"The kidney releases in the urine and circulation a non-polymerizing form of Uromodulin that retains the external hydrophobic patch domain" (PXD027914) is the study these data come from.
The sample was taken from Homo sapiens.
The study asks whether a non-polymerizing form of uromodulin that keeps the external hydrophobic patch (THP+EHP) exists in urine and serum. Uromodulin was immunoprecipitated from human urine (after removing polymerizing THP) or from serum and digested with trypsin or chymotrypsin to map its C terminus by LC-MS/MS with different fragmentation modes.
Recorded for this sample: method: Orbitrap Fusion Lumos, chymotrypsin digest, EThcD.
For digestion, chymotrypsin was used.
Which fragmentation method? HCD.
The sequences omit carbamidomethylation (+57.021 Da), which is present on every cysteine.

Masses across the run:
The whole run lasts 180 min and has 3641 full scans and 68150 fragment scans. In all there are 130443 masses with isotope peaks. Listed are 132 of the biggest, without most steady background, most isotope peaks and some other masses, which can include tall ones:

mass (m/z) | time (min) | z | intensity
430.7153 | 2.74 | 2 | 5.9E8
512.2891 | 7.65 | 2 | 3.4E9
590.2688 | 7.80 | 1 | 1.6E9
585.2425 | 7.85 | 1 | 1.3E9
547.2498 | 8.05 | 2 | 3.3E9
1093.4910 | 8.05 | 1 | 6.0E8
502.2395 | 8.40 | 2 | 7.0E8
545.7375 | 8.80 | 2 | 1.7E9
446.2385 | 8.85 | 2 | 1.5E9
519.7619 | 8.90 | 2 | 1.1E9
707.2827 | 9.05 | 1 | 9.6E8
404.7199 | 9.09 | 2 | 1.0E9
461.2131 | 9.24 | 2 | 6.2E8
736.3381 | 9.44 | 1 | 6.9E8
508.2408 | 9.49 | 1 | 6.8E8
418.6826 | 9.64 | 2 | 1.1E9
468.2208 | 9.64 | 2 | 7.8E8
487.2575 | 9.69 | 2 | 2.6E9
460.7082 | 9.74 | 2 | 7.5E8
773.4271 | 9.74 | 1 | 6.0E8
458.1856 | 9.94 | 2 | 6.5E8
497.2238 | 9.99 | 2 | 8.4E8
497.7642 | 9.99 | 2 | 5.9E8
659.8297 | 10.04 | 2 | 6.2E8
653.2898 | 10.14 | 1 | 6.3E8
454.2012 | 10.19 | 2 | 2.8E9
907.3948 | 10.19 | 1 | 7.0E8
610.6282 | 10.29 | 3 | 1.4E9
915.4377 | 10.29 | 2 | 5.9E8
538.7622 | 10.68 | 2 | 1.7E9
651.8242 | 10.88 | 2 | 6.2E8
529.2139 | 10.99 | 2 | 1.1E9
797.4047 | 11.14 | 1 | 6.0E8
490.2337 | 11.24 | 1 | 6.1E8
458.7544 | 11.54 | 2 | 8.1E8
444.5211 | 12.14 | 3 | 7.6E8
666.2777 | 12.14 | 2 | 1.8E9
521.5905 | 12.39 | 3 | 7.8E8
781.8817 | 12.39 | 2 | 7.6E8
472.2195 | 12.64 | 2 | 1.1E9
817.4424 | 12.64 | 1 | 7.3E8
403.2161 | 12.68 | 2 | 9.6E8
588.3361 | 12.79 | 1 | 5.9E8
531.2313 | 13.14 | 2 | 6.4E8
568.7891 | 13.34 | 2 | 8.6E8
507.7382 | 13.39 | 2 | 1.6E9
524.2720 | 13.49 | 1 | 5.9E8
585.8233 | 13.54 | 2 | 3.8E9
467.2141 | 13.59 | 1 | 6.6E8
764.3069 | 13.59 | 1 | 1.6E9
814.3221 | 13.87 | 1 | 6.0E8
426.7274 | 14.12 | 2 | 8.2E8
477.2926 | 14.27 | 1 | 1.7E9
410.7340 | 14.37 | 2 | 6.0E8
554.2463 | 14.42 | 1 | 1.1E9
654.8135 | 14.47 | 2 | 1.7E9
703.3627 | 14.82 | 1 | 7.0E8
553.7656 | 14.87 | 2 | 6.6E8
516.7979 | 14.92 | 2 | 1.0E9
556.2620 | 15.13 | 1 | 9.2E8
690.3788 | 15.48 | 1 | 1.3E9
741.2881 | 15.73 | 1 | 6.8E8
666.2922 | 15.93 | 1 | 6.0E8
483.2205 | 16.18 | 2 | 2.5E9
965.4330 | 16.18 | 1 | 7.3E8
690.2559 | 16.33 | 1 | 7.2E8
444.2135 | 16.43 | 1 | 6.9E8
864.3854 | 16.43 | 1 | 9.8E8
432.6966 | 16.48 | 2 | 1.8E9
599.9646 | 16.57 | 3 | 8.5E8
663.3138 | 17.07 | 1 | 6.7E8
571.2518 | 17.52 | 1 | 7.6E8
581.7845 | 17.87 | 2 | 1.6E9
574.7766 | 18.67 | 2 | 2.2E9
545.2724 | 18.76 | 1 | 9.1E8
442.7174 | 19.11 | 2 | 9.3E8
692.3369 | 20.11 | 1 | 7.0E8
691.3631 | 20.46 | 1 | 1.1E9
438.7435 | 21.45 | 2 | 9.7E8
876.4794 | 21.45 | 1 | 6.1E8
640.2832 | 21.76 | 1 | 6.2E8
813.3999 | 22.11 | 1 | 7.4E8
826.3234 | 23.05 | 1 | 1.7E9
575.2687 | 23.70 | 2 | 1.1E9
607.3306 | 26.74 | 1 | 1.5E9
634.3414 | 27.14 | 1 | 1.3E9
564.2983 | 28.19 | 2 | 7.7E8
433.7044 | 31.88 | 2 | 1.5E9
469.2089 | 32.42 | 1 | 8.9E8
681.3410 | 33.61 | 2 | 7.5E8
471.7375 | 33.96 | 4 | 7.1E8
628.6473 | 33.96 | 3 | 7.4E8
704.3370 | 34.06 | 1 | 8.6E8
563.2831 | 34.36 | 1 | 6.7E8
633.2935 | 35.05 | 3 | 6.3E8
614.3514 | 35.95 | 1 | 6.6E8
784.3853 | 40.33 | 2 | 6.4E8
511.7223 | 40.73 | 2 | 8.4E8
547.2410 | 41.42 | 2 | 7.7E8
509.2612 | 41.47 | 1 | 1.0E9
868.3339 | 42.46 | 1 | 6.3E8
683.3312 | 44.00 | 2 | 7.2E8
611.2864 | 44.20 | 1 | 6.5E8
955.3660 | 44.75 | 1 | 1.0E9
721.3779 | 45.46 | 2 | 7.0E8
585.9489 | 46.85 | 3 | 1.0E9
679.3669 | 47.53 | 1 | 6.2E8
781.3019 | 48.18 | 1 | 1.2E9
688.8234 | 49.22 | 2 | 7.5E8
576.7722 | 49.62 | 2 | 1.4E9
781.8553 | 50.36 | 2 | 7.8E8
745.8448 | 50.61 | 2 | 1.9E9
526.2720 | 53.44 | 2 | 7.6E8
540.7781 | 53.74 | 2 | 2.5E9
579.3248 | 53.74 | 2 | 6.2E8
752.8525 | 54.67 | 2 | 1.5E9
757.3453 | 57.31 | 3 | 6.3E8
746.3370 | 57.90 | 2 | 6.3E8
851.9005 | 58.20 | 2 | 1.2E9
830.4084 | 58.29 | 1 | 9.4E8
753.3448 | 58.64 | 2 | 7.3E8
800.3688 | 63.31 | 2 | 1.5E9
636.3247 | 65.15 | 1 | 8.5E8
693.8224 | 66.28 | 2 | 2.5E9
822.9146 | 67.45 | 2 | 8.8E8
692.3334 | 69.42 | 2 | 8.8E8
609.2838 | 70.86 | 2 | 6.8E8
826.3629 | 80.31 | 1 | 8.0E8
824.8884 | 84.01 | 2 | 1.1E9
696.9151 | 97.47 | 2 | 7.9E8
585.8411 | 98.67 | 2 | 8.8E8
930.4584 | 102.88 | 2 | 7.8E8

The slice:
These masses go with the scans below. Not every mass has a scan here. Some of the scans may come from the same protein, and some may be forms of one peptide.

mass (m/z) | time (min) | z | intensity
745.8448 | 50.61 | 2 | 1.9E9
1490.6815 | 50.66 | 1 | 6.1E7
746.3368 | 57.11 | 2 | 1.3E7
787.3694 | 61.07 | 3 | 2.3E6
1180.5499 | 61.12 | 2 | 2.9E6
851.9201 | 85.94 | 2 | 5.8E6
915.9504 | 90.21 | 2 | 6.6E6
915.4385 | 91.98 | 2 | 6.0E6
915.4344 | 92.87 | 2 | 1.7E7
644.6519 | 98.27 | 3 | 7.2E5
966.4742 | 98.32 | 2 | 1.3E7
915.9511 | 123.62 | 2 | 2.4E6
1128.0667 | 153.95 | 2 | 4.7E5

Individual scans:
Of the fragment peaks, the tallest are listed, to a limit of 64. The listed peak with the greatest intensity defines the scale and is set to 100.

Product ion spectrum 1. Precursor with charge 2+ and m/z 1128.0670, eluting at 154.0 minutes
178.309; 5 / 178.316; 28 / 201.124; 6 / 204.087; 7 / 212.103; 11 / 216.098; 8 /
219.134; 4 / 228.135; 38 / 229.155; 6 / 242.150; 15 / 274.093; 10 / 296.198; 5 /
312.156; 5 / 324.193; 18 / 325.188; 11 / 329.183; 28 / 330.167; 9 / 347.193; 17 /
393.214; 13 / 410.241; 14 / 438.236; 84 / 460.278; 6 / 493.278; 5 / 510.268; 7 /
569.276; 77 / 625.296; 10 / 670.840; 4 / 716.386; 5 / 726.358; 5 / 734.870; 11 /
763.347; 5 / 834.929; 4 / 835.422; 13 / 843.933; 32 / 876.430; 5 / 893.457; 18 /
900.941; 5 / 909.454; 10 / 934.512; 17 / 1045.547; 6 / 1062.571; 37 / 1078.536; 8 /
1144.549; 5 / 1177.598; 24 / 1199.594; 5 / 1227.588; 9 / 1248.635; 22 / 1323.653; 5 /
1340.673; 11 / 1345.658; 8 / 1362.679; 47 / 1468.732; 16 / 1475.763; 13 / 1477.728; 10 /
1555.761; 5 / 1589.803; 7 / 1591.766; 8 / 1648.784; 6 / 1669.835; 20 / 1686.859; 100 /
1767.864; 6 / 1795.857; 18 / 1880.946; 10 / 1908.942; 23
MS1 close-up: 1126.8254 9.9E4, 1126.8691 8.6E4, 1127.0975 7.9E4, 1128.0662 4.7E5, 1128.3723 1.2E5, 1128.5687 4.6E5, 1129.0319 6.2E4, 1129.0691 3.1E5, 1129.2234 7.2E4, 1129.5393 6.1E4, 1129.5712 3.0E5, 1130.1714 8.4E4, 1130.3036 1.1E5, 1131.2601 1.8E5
Top hit: (-17.03)-QVLNMPNLNADQRNGFIQSL (confidence 99%)
Identified fragments:
mz,ion
201.124,y2-18
212.103,PN internal
216.098,QS internal
219.134,y2
228.135,LN internal
242.150,IQ internal
296.198,a3
324.193,b3
325.188,PNL internal
329.183,y3-18
330.167,y3-17
347.193,y3
410.241,a4
438.236,b4
460.278,y4
510.268,PNLNA internal
569.276,b5
625.296,PNLNAD internal
763.347,b7-17
834.929,y15-18^2
835.422,y15-17^2
843.933,y15^2
876.430,b8-17
893.457,b8
900.941,y16-17^2
909.454,y16^2
934.512,y8
1045.547,y9-17
1062.571,y9
1078.536,b10
1177.598,y10
1248.635,y11
1345.658,y12-17
1362.679,y12
1475.763,y13
1477.728,b13
1589.803,y14
1591.766,b14
1648.784,b15
1669.835,y15-17
1686.859,y15
1767.864,a16
1795.857,b16
1880.946,a17
1908.942,b17

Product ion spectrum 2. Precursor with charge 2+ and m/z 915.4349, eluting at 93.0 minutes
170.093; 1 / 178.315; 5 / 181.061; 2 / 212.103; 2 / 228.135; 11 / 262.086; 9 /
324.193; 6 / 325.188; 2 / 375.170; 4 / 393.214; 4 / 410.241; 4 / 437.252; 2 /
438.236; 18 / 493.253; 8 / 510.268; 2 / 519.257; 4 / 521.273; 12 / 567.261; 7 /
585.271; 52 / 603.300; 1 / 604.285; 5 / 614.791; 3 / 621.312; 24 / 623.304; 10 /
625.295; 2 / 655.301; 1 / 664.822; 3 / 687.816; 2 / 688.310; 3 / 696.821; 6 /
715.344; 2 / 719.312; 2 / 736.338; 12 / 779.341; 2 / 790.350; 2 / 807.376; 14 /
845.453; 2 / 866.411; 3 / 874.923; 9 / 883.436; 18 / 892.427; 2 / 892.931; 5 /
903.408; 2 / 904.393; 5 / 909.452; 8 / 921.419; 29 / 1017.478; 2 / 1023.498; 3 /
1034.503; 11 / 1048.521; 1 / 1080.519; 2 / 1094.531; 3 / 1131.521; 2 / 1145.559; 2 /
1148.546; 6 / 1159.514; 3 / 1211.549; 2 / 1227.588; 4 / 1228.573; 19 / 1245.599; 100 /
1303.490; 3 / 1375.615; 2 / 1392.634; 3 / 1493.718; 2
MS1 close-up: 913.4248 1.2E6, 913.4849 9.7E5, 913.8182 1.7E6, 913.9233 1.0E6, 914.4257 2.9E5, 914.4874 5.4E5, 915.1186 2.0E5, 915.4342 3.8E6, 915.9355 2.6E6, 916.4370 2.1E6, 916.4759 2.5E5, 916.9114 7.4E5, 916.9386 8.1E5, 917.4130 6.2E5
Compared with scan 1, the neutral mass is about 425.26 Da lighter. The peaks in common include scan 1's b3 and b4. Shifted by that mass, divided by the ion's charge: that scan's y16^2 to 696.821 (y12^2 here).
Top hit: (-17.03)-QVLNM(+15.99)PNLNADQRNGF (confidence 99%)
Identified fragments:
mz,ion
212.103,PN internal
228.135,LN internal
262.086,NM(+15.99) internal
324.193,b3
325.188,PNL internal
375.170,LNM(+15.99) internal
410.241,a4
438.236,b4
493.253,y4
510.268,PNLNA internal
521.273,b5-64
567.261,b5-18
585.271,b5
604.285,y5-17
614.791,y11-17^2
621.312,y5
623.304,y11^2
625.295,PNLNAD internal
664.822,y12-64^2
687.816,y12-18^2
688.310,y12-17^2
696.821,y12^2
719.312,y6-17
736.338,y6
779.341,b7-17
790.350,y7-17
807.376,y7
845.453,b8-64
883.436,p-64^2
892.427,b8-17
903.408,y8-18
904.393,y8-17
909.452,b8
921.419,y8
1017.478,y9-17
1023.498,b9
1034.503,y9
1094.531,b10
1131.521,y10-17
1145.559,b11-64
1148.546,y10
1227.588,y11-18
1228.573,y11-17
1245.599,y11
1375.615,y12-17
1392.634,y12
1493.718,b13

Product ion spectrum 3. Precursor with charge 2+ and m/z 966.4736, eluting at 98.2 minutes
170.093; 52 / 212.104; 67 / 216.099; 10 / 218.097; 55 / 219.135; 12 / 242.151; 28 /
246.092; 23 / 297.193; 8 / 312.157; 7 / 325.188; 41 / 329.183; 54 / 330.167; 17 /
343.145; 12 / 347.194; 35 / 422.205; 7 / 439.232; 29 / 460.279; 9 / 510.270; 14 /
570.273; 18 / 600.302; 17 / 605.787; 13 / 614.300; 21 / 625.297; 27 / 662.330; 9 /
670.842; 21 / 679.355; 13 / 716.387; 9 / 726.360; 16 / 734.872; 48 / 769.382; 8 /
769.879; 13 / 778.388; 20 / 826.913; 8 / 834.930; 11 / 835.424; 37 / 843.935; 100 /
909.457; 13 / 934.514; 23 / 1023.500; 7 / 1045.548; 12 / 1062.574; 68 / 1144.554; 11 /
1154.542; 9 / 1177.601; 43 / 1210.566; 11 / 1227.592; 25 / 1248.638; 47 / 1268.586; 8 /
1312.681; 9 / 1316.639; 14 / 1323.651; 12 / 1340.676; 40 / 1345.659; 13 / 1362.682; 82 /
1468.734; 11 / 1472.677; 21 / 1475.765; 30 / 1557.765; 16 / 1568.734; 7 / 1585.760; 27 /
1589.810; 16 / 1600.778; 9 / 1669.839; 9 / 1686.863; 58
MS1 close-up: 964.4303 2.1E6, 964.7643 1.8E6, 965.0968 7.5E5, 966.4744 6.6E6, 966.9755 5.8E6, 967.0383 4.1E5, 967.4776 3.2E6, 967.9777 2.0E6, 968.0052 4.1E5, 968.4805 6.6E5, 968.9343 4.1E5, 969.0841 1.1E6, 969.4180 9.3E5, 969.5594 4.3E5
Compared with scan 1, the neutral mass is about 323.19 Da lighter. Recurring here: scan 1's y10, y11, y12, y13, y14, y15, y15^2 and y16^2. Shifted by that mass: that scan's b5 to 246.092 (b2 here), b8 to 570.273 (b5 here), b13 to 1154.542 (b10 here), b14 to 1268.586 (b11 here), b16 to 1472.677 (b13 here).
Top hit: NMPNLNADQRNGFIQSL (confidence 99%)
Identified fragments:
mz,ion
212.104,PN internal
216.099,QS internal
218.097,a2
219.135,y2
242.151,IQ internal
246.092,b2
325.188,PNL internal
329.183,y3-18
330.167,y3-17
343.145,b3
347.194,y3
439.232,PNLN internal
460.279,y4
510.270,PNLNA internal
570.273,b5
625.297,PNLNAD internal
834.930,y15-18^2
835.424,y15-17^2
843.935,y15^2
909.457,y16^2
934.514,y8
1045.548,y9-17
1062.574,y9
1154.542,b10
1177.601,y10
1248.638,y11
1268.586,b11
1345.659,y12-17
1362.682,y12
1472.677,b13
1475.765,y13
1557.765,a14
1568.734,b14-17
1585.760,b14
1589.810,y14
1669.839,y15-17
1686.863,y15

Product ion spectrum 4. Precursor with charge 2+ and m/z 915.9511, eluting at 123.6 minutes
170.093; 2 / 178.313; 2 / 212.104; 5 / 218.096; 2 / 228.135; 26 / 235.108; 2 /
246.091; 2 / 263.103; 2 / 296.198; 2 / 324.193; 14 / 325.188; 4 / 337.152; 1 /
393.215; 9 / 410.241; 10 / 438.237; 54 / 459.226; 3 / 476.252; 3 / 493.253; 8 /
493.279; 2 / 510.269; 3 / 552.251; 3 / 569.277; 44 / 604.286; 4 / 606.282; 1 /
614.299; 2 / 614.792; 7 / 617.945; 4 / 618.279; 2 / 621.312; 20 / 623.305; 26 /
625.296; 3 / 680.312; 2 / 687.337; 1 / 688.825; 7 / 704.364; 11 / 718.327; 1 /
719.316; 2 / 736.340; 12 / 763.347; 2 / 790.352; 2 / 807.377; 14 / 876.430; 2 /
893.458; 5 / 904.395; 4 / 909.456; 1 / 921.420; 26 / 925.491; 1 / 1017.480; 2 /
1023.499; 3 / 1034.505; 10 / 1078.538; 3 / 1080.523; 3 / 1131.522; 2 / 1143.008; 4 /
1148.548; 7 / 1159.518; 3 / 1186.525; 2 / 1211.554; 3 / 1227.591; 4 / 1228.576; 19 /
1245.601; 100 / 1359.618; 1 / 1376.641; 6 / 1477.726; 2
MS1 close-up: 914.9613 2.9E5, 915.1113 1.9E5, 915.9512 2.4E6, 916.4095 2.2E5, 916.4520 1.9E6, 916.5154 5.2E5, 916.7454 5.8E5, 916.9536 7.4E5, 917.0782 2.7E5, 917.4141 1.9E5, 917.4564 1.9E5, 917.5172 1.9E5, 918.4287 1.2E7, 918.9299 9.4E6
Relative to scan 2, the neutral mass is about 1.03 Da heavier. Shared peaks include that scan's y5, y6, y7, y8, y9, y10, y11 and y11^2.
Top hit: QVLNMPNLNADQRNGF (confidence 99%)
Identified fragments:
mz,ion
212.104,PN internal
218.096,NM-28 internal
228.135,b2
246.091,NM internal
324.193,b3-17
325.188,PNL internal
337.152,y3
438.237,b4-17
493.253,y4
510.269,PNLNA internal
569.277,b5-17
604.286,y5-17
614.299,y11-18^2
614.792,y11-17^2
621.312,y5
623.305,y11^2
625.296,PNLNAD internal
680.312,y12-17^2
688.825,y12^2
718.327,y6-18
719.316,y6-17
736.340,y6
790.352,y7-17
807.377,y7
893.458,b8-17
904.395,y8-17
921.420,y8
1017.480,y9-17
1034.505,y9
1078.538,b10-17
1131.522,y10-17
1148.548,y10
1227.591,y11-18
1228.576,y11-17
1245.601,y11
1359.618,y12-17
1376.641,y12
1477.726,b13-17

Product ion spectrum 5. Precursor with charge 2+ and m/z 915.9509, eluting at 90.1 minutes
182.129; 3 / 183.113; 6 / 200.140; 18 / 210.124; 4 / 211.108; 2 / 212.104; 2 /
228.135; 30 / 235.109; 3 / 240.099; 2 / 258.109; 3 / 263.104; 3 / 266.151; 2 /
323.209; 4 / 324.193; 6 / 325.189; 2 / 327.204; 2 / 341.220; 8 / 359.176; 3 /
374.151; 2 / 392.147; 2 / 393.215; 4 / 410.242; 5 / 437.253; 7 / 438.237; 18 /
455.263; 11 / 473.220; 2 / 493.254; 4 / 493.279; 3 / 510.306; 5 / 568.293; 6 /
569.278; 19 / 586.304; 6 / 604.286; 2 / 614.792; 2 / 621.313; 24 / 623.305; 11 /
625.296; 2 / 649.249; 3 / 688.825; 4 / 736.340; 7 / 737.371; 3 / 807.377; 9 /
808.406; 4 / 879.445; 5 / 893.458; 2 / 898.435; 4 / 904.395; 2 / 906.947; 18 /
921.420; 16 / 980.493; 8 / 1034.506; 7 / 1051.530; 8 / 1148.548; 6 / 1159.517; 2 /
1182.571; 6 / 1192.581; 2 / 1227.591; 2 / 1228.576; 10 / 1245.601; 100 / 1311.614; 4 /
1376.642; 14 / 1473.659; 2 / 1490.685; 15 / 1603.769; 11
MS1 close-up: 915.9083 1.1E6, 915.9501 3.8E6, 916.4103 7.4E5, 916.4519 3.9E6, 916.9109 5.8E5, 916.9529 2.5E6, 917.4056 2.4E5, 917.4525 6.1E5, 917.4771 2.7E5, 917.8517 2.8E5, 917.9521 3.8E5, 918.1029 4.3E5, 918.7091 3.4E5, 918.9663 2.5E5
Same precursor as scan 4, but 34 min earlier. The peaks in common include scan 4's y7, y8, y9, y10, y11, y11^2, y12 and y12^2.
Top hit: QVLNMPNLNADQRNGF (confidence 99%)
Identified fragments:
mz,ion
200.140,a2
210.124,b2-18
211.108,b2-17
212.104,PN internal
228.135,b2
323.209,b3-18
324.193,b3-17
325.189,PNL internal
327.204,VLN internal
341.220,b3
359.176,LNM internal
437.253,b4-18
438.237,b4-17
455.263,b4
493.254,y4
568.293,b5-18
569.278,b5-17
586.304,b5
604.286,y5-17
614.792,y11-17^2
621.313,y5
623.305,y11^2
625.296,PNLNAD internal
688.825,y12^2
736.340,y6
807.377,y7
893.458,b8-17
904.395,y8-17
906.947,p-18^2
921.420,y8
1034.506,y9
1148.548,y10
1192.581,b11-18
1227.591,y11-18
1228.576,y11-17
1245.601,y11
1376.642,y12
1473.659,y13-17
1490.685,y13
1603.769,y14

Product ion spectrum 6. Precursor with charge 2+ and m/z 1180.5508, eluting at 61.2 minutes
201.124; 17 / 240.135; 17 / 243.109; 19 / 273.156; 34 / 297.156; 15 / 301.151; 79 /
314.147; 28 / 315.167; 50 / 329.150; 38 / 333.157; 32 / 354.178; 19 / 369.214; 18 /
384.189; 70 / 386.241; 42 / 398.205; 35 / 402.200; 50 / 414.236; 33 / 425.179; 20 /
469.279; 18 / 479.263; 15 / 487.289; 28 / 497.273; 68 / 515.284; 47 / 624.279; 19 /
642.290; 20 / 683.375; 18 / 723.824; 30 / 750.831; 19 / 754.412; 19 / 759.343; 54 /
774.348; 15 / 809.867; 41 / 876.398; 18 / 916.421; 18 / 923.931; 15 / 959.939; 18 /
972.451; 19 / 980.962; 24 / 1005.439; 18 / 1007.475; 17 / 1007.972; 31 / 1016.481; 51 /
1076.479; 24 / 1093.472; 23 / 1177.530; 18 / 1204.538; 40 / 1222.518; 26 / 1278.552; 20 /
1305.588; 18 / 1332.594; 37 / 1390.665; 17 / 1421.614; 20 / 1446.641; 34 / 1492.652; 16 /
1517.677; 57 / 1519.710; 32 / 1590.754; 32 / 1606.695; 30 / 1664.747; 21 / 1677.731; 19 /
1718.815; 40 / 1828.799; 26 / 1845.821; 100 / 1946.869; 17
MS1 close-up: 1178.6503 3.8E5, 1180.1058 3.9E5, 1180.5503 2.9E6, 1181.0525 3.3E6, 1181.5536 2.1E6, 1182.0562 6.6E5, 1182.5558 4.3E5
Top hit: ISGGVTPAANAAQHDEAQQNAFY (confidence 99%)
Identified fragments:
mz,ion
201.124,b2
240.135,b3-18
243.109,QN internal
297.156,b4-18
301.151,SGGV internal
314.147,QNA internal
315.167,b4
329.150,y2
333.157,NAF internal
354.178,PAAN internal
369.214,VTPA internal
386.241,a5
414.236,b5
487.289,a6
497.273,b6-18
515.284,b6
642.290,y5
683.375,b8
754.412,b9
972.451,b20-17^2
980.962,b20^2
1007.475,b21-18^2
1007.972,b21-17^2
1016.481,b21^2
1222.518,y10
1390.665,b15
1421.614,y12
1492.652,y13
1519.710,b16
1590.754,b17
1606.695,y14
1677.731,y15
1718.815,b18
1828.799,y17-17
1845.821,y17
1946.869,y18

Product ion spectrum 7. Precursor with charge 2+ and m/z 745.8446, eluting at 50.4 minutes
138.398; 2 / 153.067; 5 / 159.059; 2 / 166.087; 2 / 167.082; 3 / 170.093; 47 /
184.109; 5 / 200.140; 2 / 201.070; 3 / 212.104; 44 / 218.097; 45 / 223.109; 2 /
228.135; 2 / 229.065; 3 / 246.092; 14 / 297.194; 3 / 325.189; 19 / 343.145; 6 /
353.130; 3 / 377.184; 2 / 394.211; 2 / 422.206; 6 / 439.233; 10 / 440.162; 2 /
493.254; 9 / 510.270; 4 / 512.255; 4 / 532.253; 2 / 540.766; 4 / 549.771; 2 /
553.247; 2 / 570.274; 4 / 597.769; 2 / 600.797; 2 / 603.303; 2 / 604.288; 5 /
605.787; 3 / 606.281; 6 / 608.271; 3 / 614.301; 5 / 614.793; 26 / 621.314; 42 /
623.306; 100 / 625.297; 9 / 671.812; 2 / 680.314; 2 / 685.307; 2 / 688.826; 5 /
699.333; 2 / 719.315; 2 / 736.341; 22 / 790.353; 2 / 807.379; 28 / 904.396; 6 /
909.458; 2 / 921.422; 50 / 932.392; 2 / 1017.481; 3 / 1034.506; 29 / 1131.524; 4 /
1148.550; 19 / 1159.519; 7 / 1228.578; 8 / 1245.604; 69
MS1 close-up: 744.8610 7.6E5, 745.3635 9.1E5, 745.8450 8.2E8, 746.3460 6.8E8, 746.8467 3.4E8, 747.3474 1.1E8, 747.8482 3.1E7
Compared with scan 5, this peptide measures about 340.21 Da lighter. The peaks in common include that scan's y6, y7, y8, y9, y10, y11, y11^2 and y12^2. Moved by the same mass: that scan's b5 to 246.092 (b2 here).
Top hit: NMPNLNADQRNGF (confidence 99%)
Identified fragments:
mz,ion
166.087,y1
184.109,PN-28 internal
200.140,NL-28 internal
212.104,PN internal
218.097,a2
223.109,y2
228.135,NL internal
229.065,b2-17
246.092,b2
325.189,PNL internal
343.145,b3
439.233,PNLN internal
440.162,b4-17
493.254,y4
510.270,PNLNA internal
553.247,b5-17
570.274,b5
604.288,y5-17
614.301,y11-18^2
614.793,y11-17^2
621.314,y5
623.306,y11^2
625.297,PNLNAD internal
680.314,y12-17^2
688.826,y12^2
719.315,y6-17
736.341,y6
790.353,y7-17
807.379,y7
904.396,y8-17
921.422,y8
1017.481,y9-17
1034.506,y9
1131.524,y10-17
1148.550,y10
1228.578,y11-17
1245.604,y11

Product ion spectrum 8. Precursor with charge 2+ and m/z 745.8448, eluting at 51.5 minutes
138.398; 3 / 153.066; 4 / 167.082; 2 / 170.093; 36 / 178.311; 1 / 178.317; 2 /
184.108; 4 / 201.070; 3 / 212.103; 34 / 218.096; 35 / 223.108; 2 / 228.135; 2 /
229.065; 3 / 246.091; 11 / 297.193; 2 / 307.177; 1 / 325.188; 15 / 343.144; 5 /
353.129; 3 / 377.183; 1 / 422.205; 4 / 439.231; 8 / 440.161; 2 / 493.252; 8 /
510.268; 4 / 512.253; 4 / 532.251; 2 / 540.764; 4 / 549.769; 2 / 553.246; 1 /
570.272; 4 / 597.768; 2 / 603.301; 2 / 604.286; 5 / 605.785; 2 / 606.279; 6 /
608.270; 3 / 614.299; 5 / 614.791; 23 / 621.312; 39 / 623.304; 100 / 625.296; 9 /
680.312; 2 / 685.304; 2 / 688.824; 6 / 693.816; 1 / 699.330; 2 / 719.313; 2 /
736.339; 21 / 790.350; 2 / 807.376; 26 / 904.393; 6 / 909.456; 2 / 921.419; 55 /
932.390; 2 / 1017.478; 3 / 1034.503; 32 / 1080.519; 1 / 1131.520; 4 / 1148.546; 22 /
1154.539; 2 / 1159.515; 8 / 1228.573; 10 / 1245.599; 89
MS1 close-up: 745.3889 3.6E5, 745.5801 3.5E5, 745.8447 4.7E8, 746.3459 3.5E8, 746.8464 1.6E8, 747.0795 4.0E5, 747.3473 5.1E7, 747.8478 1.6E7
The same precursor as scan 7. Shared peaks include that scan's y6, y7, y8, y9, y10, y11, y11^2 and y12^2.
Top hit: NMPNLNADQRNGF (confidence 99%)
Identified fragments:
mz,ion
184.108,PN-28 internal
212.103,PN internal
218.096,a2
223.108,y2
228.135,NL internal
229.065,b2-17
246.091,b2
325.188,PNL internal
343.144,b3
439.231,PNLN internal
440.161,b4-17
493.252,y4
510.268,PNLNA internal
553.246,b5-17
570.272,b5
604.286,y5-17
614.299,y11-18^2
614.791,y11-17^2
621.312,y5
623.304,y11^2
625.296,PNLNAD internal
680.312,y12-17^2
688.824,y12^2
719.313,y6-17
736.339,y6
790.350,y7-17
807.376,y7
904.393,y8-17
921.419,y8
1017.478,y9-17
1034.503,y9
1131.520,y10-17
1148.546,y10
1154.539,b10
1228.573,y11-17
1245.599,y11

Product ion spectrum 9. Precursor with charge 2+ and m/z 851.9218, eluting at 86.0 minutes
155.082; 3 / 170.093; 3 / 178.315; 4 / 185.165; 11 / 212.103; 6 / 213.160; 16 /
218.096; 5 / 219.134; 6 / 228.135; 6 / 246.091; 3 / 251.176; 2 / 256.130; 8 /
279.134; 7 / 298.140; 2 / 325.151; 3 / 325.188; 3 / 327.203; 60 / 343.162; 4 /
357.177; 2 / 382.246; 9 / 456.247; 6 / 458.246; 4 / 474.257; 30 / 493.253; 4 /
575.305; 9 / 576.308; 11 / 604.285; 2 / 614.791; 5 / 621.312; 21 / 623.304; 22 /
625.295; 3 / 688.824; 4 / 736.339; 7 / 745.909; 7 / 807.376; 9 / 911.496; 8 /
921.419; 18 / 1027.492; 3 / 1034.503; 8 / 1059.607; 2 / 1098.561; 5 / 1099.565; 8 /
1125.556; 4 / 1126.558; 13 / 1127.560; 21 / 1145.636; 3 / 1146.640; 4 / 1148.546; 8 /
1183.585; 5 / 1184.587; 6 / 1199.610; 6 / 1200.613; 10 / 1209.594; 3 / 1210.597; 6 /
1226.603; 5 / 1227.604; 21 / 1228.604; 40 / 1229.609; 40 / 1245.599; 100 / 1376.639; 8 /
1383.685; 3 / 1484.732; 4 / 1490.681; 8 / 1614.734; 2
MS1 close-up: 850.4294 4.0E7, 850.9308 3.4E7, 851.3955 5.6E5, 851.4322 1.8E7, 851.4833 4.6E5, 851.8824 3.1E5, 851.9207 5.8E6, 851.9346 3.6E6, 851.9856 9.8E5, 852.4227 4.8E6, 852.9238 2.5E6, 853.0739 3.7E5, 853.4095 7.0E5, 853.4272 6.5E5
Against scan 5, the neutral mass is about 128.06 Da lighter. Shared peaks include that scan's y8, y9, y10, y11, y11^2, y12, y12^2 and y13. Shifted by that mass: scan 5's b3 to 213.160 (b2 here), b4 to 327.203 (b3 here), b5 to 458.246 (b4 here).
Top hit: VLNMPNLNADQRNGF (confidence 99%)
Identified fragments:
mz,ion
185.165,a2
212.103,PN internal
213.160,b2
218.096,NM-28 internal
228.135,LN internal
246.091,NM internal
325.188,PNL internal
327.203,b3
458.246,b4
493.253,y4
604.285,y5-17
614.791,y11-17^2
621.312,y5
623.304,y11^2
625.295,PNLNAD internal
688.824,y12^2
736.339,y6
807.376,y7
921.419,y8
1034.503,y9
1148.546,y10
1210.597,b11
1245.599,y11
1376.639,y12
1490.681,y13

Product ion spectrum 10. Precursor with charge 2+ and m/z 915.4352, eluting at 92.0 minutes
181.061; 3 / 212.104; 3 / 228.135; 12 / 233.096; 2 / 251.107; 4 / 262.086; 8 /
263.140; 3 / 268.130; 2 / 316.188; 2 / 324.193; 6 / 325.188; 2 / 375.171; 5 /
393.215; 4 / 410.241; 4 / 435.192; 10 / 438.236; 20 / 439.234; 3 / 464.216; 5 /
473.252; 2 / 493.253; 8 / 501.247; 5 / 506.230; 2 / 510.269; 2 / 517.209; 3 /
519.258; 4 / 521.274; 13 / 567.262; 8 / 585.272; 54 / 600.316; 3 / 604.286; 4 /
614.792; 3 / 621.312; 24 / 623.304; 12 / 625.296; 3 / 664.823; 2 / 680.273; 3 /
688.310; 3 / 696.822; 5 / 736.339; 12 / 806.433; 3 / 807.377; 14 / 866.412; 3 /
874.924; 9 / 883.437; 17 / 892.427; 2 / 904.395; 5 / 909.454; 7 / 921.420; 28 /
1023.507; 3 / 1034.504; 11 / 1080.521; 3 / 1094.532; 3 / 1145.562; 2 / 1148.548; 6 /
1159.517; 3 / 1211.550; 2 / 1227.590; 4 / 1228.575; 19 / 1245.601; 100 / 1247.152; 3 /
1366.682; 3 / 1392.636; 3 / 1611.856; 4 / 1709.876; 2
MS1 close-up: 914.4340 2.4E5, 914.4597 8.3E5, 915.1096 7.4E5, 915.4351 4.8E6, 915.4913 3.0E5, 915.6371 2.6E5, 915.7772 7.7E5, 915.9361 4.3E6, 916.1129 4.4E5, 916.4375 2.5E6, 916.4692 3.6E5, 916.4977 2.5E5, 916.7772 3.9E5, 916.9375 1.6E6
The same precursor as scan 2. The peaks in common include scan 2's y7, y8, y9, y10, y11, y11^2, y12 and y12^2.
Top hit: (-17.03)-QVLNM(+15.99)PNLNADQRNGF (confidence 99%)
Identified fragments:
mz,ion
212.104,PN internal
228.135,LN internal
262.086,NM(+15.99) internal
324.193,b3
325.188,PNL internal
375.171,LNM(+15.99) internal
410.241,a4
438.236,b4
439.234,PNLN internal
493.253,y4
510.269,PNLNA internal
521.274,b5-64
567.262,b5-18
585.272,b5
604.286,y5-17
614.792,y11-17^2
621.312,y5
623.304,y11^2
625.296,PNLNAD internal
664.823,y12-64^2
688.310,y12-17^2
696.822,y12^2
736.339,y6
807.377,y7
883.437,p-64^2
892.427,b8-17
904.395,y8-17
909.454,b8
921.420,y8
1034.504,y9
1094.532,b10
1145.562,b11-64
1148.548,y10
1227.590,y11-18
1228.575,y11-17
1245.601,y11
1392.636,y12

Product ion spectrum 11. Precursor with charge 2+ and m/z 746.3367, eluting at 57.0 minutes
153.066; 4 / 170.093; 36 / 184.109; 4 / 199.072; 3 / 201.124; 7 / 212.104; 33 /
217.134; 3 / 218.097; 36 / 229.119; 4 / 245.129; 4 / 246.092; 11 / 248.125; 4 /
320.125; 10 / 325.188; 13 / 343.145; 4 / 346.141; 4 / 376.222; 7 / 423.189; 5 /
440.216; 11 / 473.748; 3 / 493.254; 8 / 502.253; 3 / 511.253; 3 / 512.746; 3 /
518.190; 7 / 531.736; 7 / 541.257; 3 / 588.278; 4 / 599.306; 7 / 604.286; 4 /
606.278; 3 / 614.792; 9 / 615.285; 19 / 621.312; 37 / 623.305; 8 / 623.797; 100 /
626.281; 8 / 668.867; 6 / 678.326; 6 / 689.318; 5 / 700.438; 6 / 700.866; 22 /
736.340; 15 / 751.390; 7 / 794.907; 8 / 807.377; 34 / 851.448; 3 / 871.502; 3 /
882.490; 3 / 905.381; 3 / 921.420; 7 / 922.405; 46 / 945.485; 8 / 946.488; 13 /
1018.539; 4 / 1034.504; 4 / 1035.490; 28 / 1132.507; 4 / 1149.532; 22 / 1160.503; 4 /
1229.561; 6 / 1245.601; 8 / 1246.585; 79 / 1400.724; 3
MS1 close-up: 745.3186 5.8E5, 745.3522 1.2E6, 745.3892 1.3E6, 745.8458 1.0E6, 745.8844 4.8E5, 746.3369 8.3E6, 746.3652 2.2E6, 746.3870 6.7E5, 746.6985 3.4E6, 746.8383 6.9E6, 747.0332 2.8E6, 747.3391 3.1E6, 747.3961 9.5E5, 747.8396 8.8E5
Against scan 8, this peptide measures about 0.98 Da heavier. The peaks in common include that scan's b2, b3, y4, y5, y6 and y7. Moved by the same mass, divided by the ion's charge: that scan's y8 to 922.405, y9 to 1035.490, y10 to 1149.532, y11 to 1246.585, y11^2 to 623.797.
Top hit: NMPNLN(+0.98)ADQRNGF (confidence 99%)
Identified fragments:
mz,ion
184.109,PN-28 internal
201.124,LN(+0.98)-28 internal
212.104,PN internal
218.097,a2
229.119,LN(+0.98) internal
246.092,b2
320.125,y3-17
325.188,PNL internal
343.145,b3
440.216,PNLN(+0.98) internal
493.254,y4
511.253,PNLN(+0.98)A internal
604.286,y5-17
614.792,y11-18^2
615.285,y11-17^2
621.312,y5
623.797,y11^2
626.281,b11-18^2
689.318,y12^2
736.340,y6
807.377,y7
905.381,y8-17
922.405,y8
1035.490,y9
1132.507,y10-17
1149.532,y10
1229.561,y11-17
1246.585,y11

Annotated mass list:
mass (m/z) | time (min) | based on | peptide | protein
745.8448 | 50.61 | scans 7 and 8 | NMPNLNADQRNGF | spa of Staphylococcus aureus, a contaminant
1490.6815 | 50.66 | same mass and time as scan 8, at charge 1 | NMPNLNADQRNGF | spa of Staphylococcus aureus, a contaminant
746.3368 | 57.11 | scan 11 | NMPNLN(+0.98)ADQRNGF | spa of Staphylococcus aureus, a contaminant
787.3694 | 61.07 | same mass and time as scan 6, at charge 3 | ISGGVTPAANAAQHDEAQQNAFY | spa of Staphylococcus aureus, a contaminant
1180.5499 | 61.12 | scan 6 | ISGGVTPAANAAQHDEAQQNAFY | spa of Staphylococcus aureus, a contaminant
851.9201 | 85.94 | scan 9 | VLNMPNLNADQRNGF | spa of Staphylococcus aureus, a contaminant
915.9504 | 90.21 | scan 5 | QVLNMPNLNADQRNGF | spa of Staphylococcus aureus, a contaminant
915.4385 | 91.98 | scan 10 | (-17.03)-QVLNM(+15.99)PNLNADQRNGF | spa of Staphylococcus aureus, a contaminant
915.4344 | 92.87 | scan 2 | (-17.03)-QVLNM(+15.99)PNLNADQRNGF | spa of Staphylococcus aureus, a contaminant
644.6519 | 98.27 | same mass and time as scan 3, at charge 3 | NMPNLNADQRNGFIQSL | spa of Staphylococcus aureus, a contaminant
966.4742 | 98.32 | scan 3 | NMPNLNADQRNGFIQSL | spa of Staphylococcus aureus, a contaminant
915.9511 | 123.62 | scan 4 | QVLNMPNLNADQRNGF | spa of Staphylococcus aureus, a contaminant
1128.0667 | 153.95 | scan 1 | (-17.03)-QVLNMPNLNADQRNGFIQSL | spa of Staphylococcus aureus, a contaminant

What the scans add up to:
- Scans 1, 2, 3, 4, 5, 6, 7, 8, 9, 10 and 11: 6 peptides of Immunoglobulin G-binding protein A (spa, P38507, Staphylococcus aureus), a common contaminant. These scans cover residues 26-68 of its 508 residues.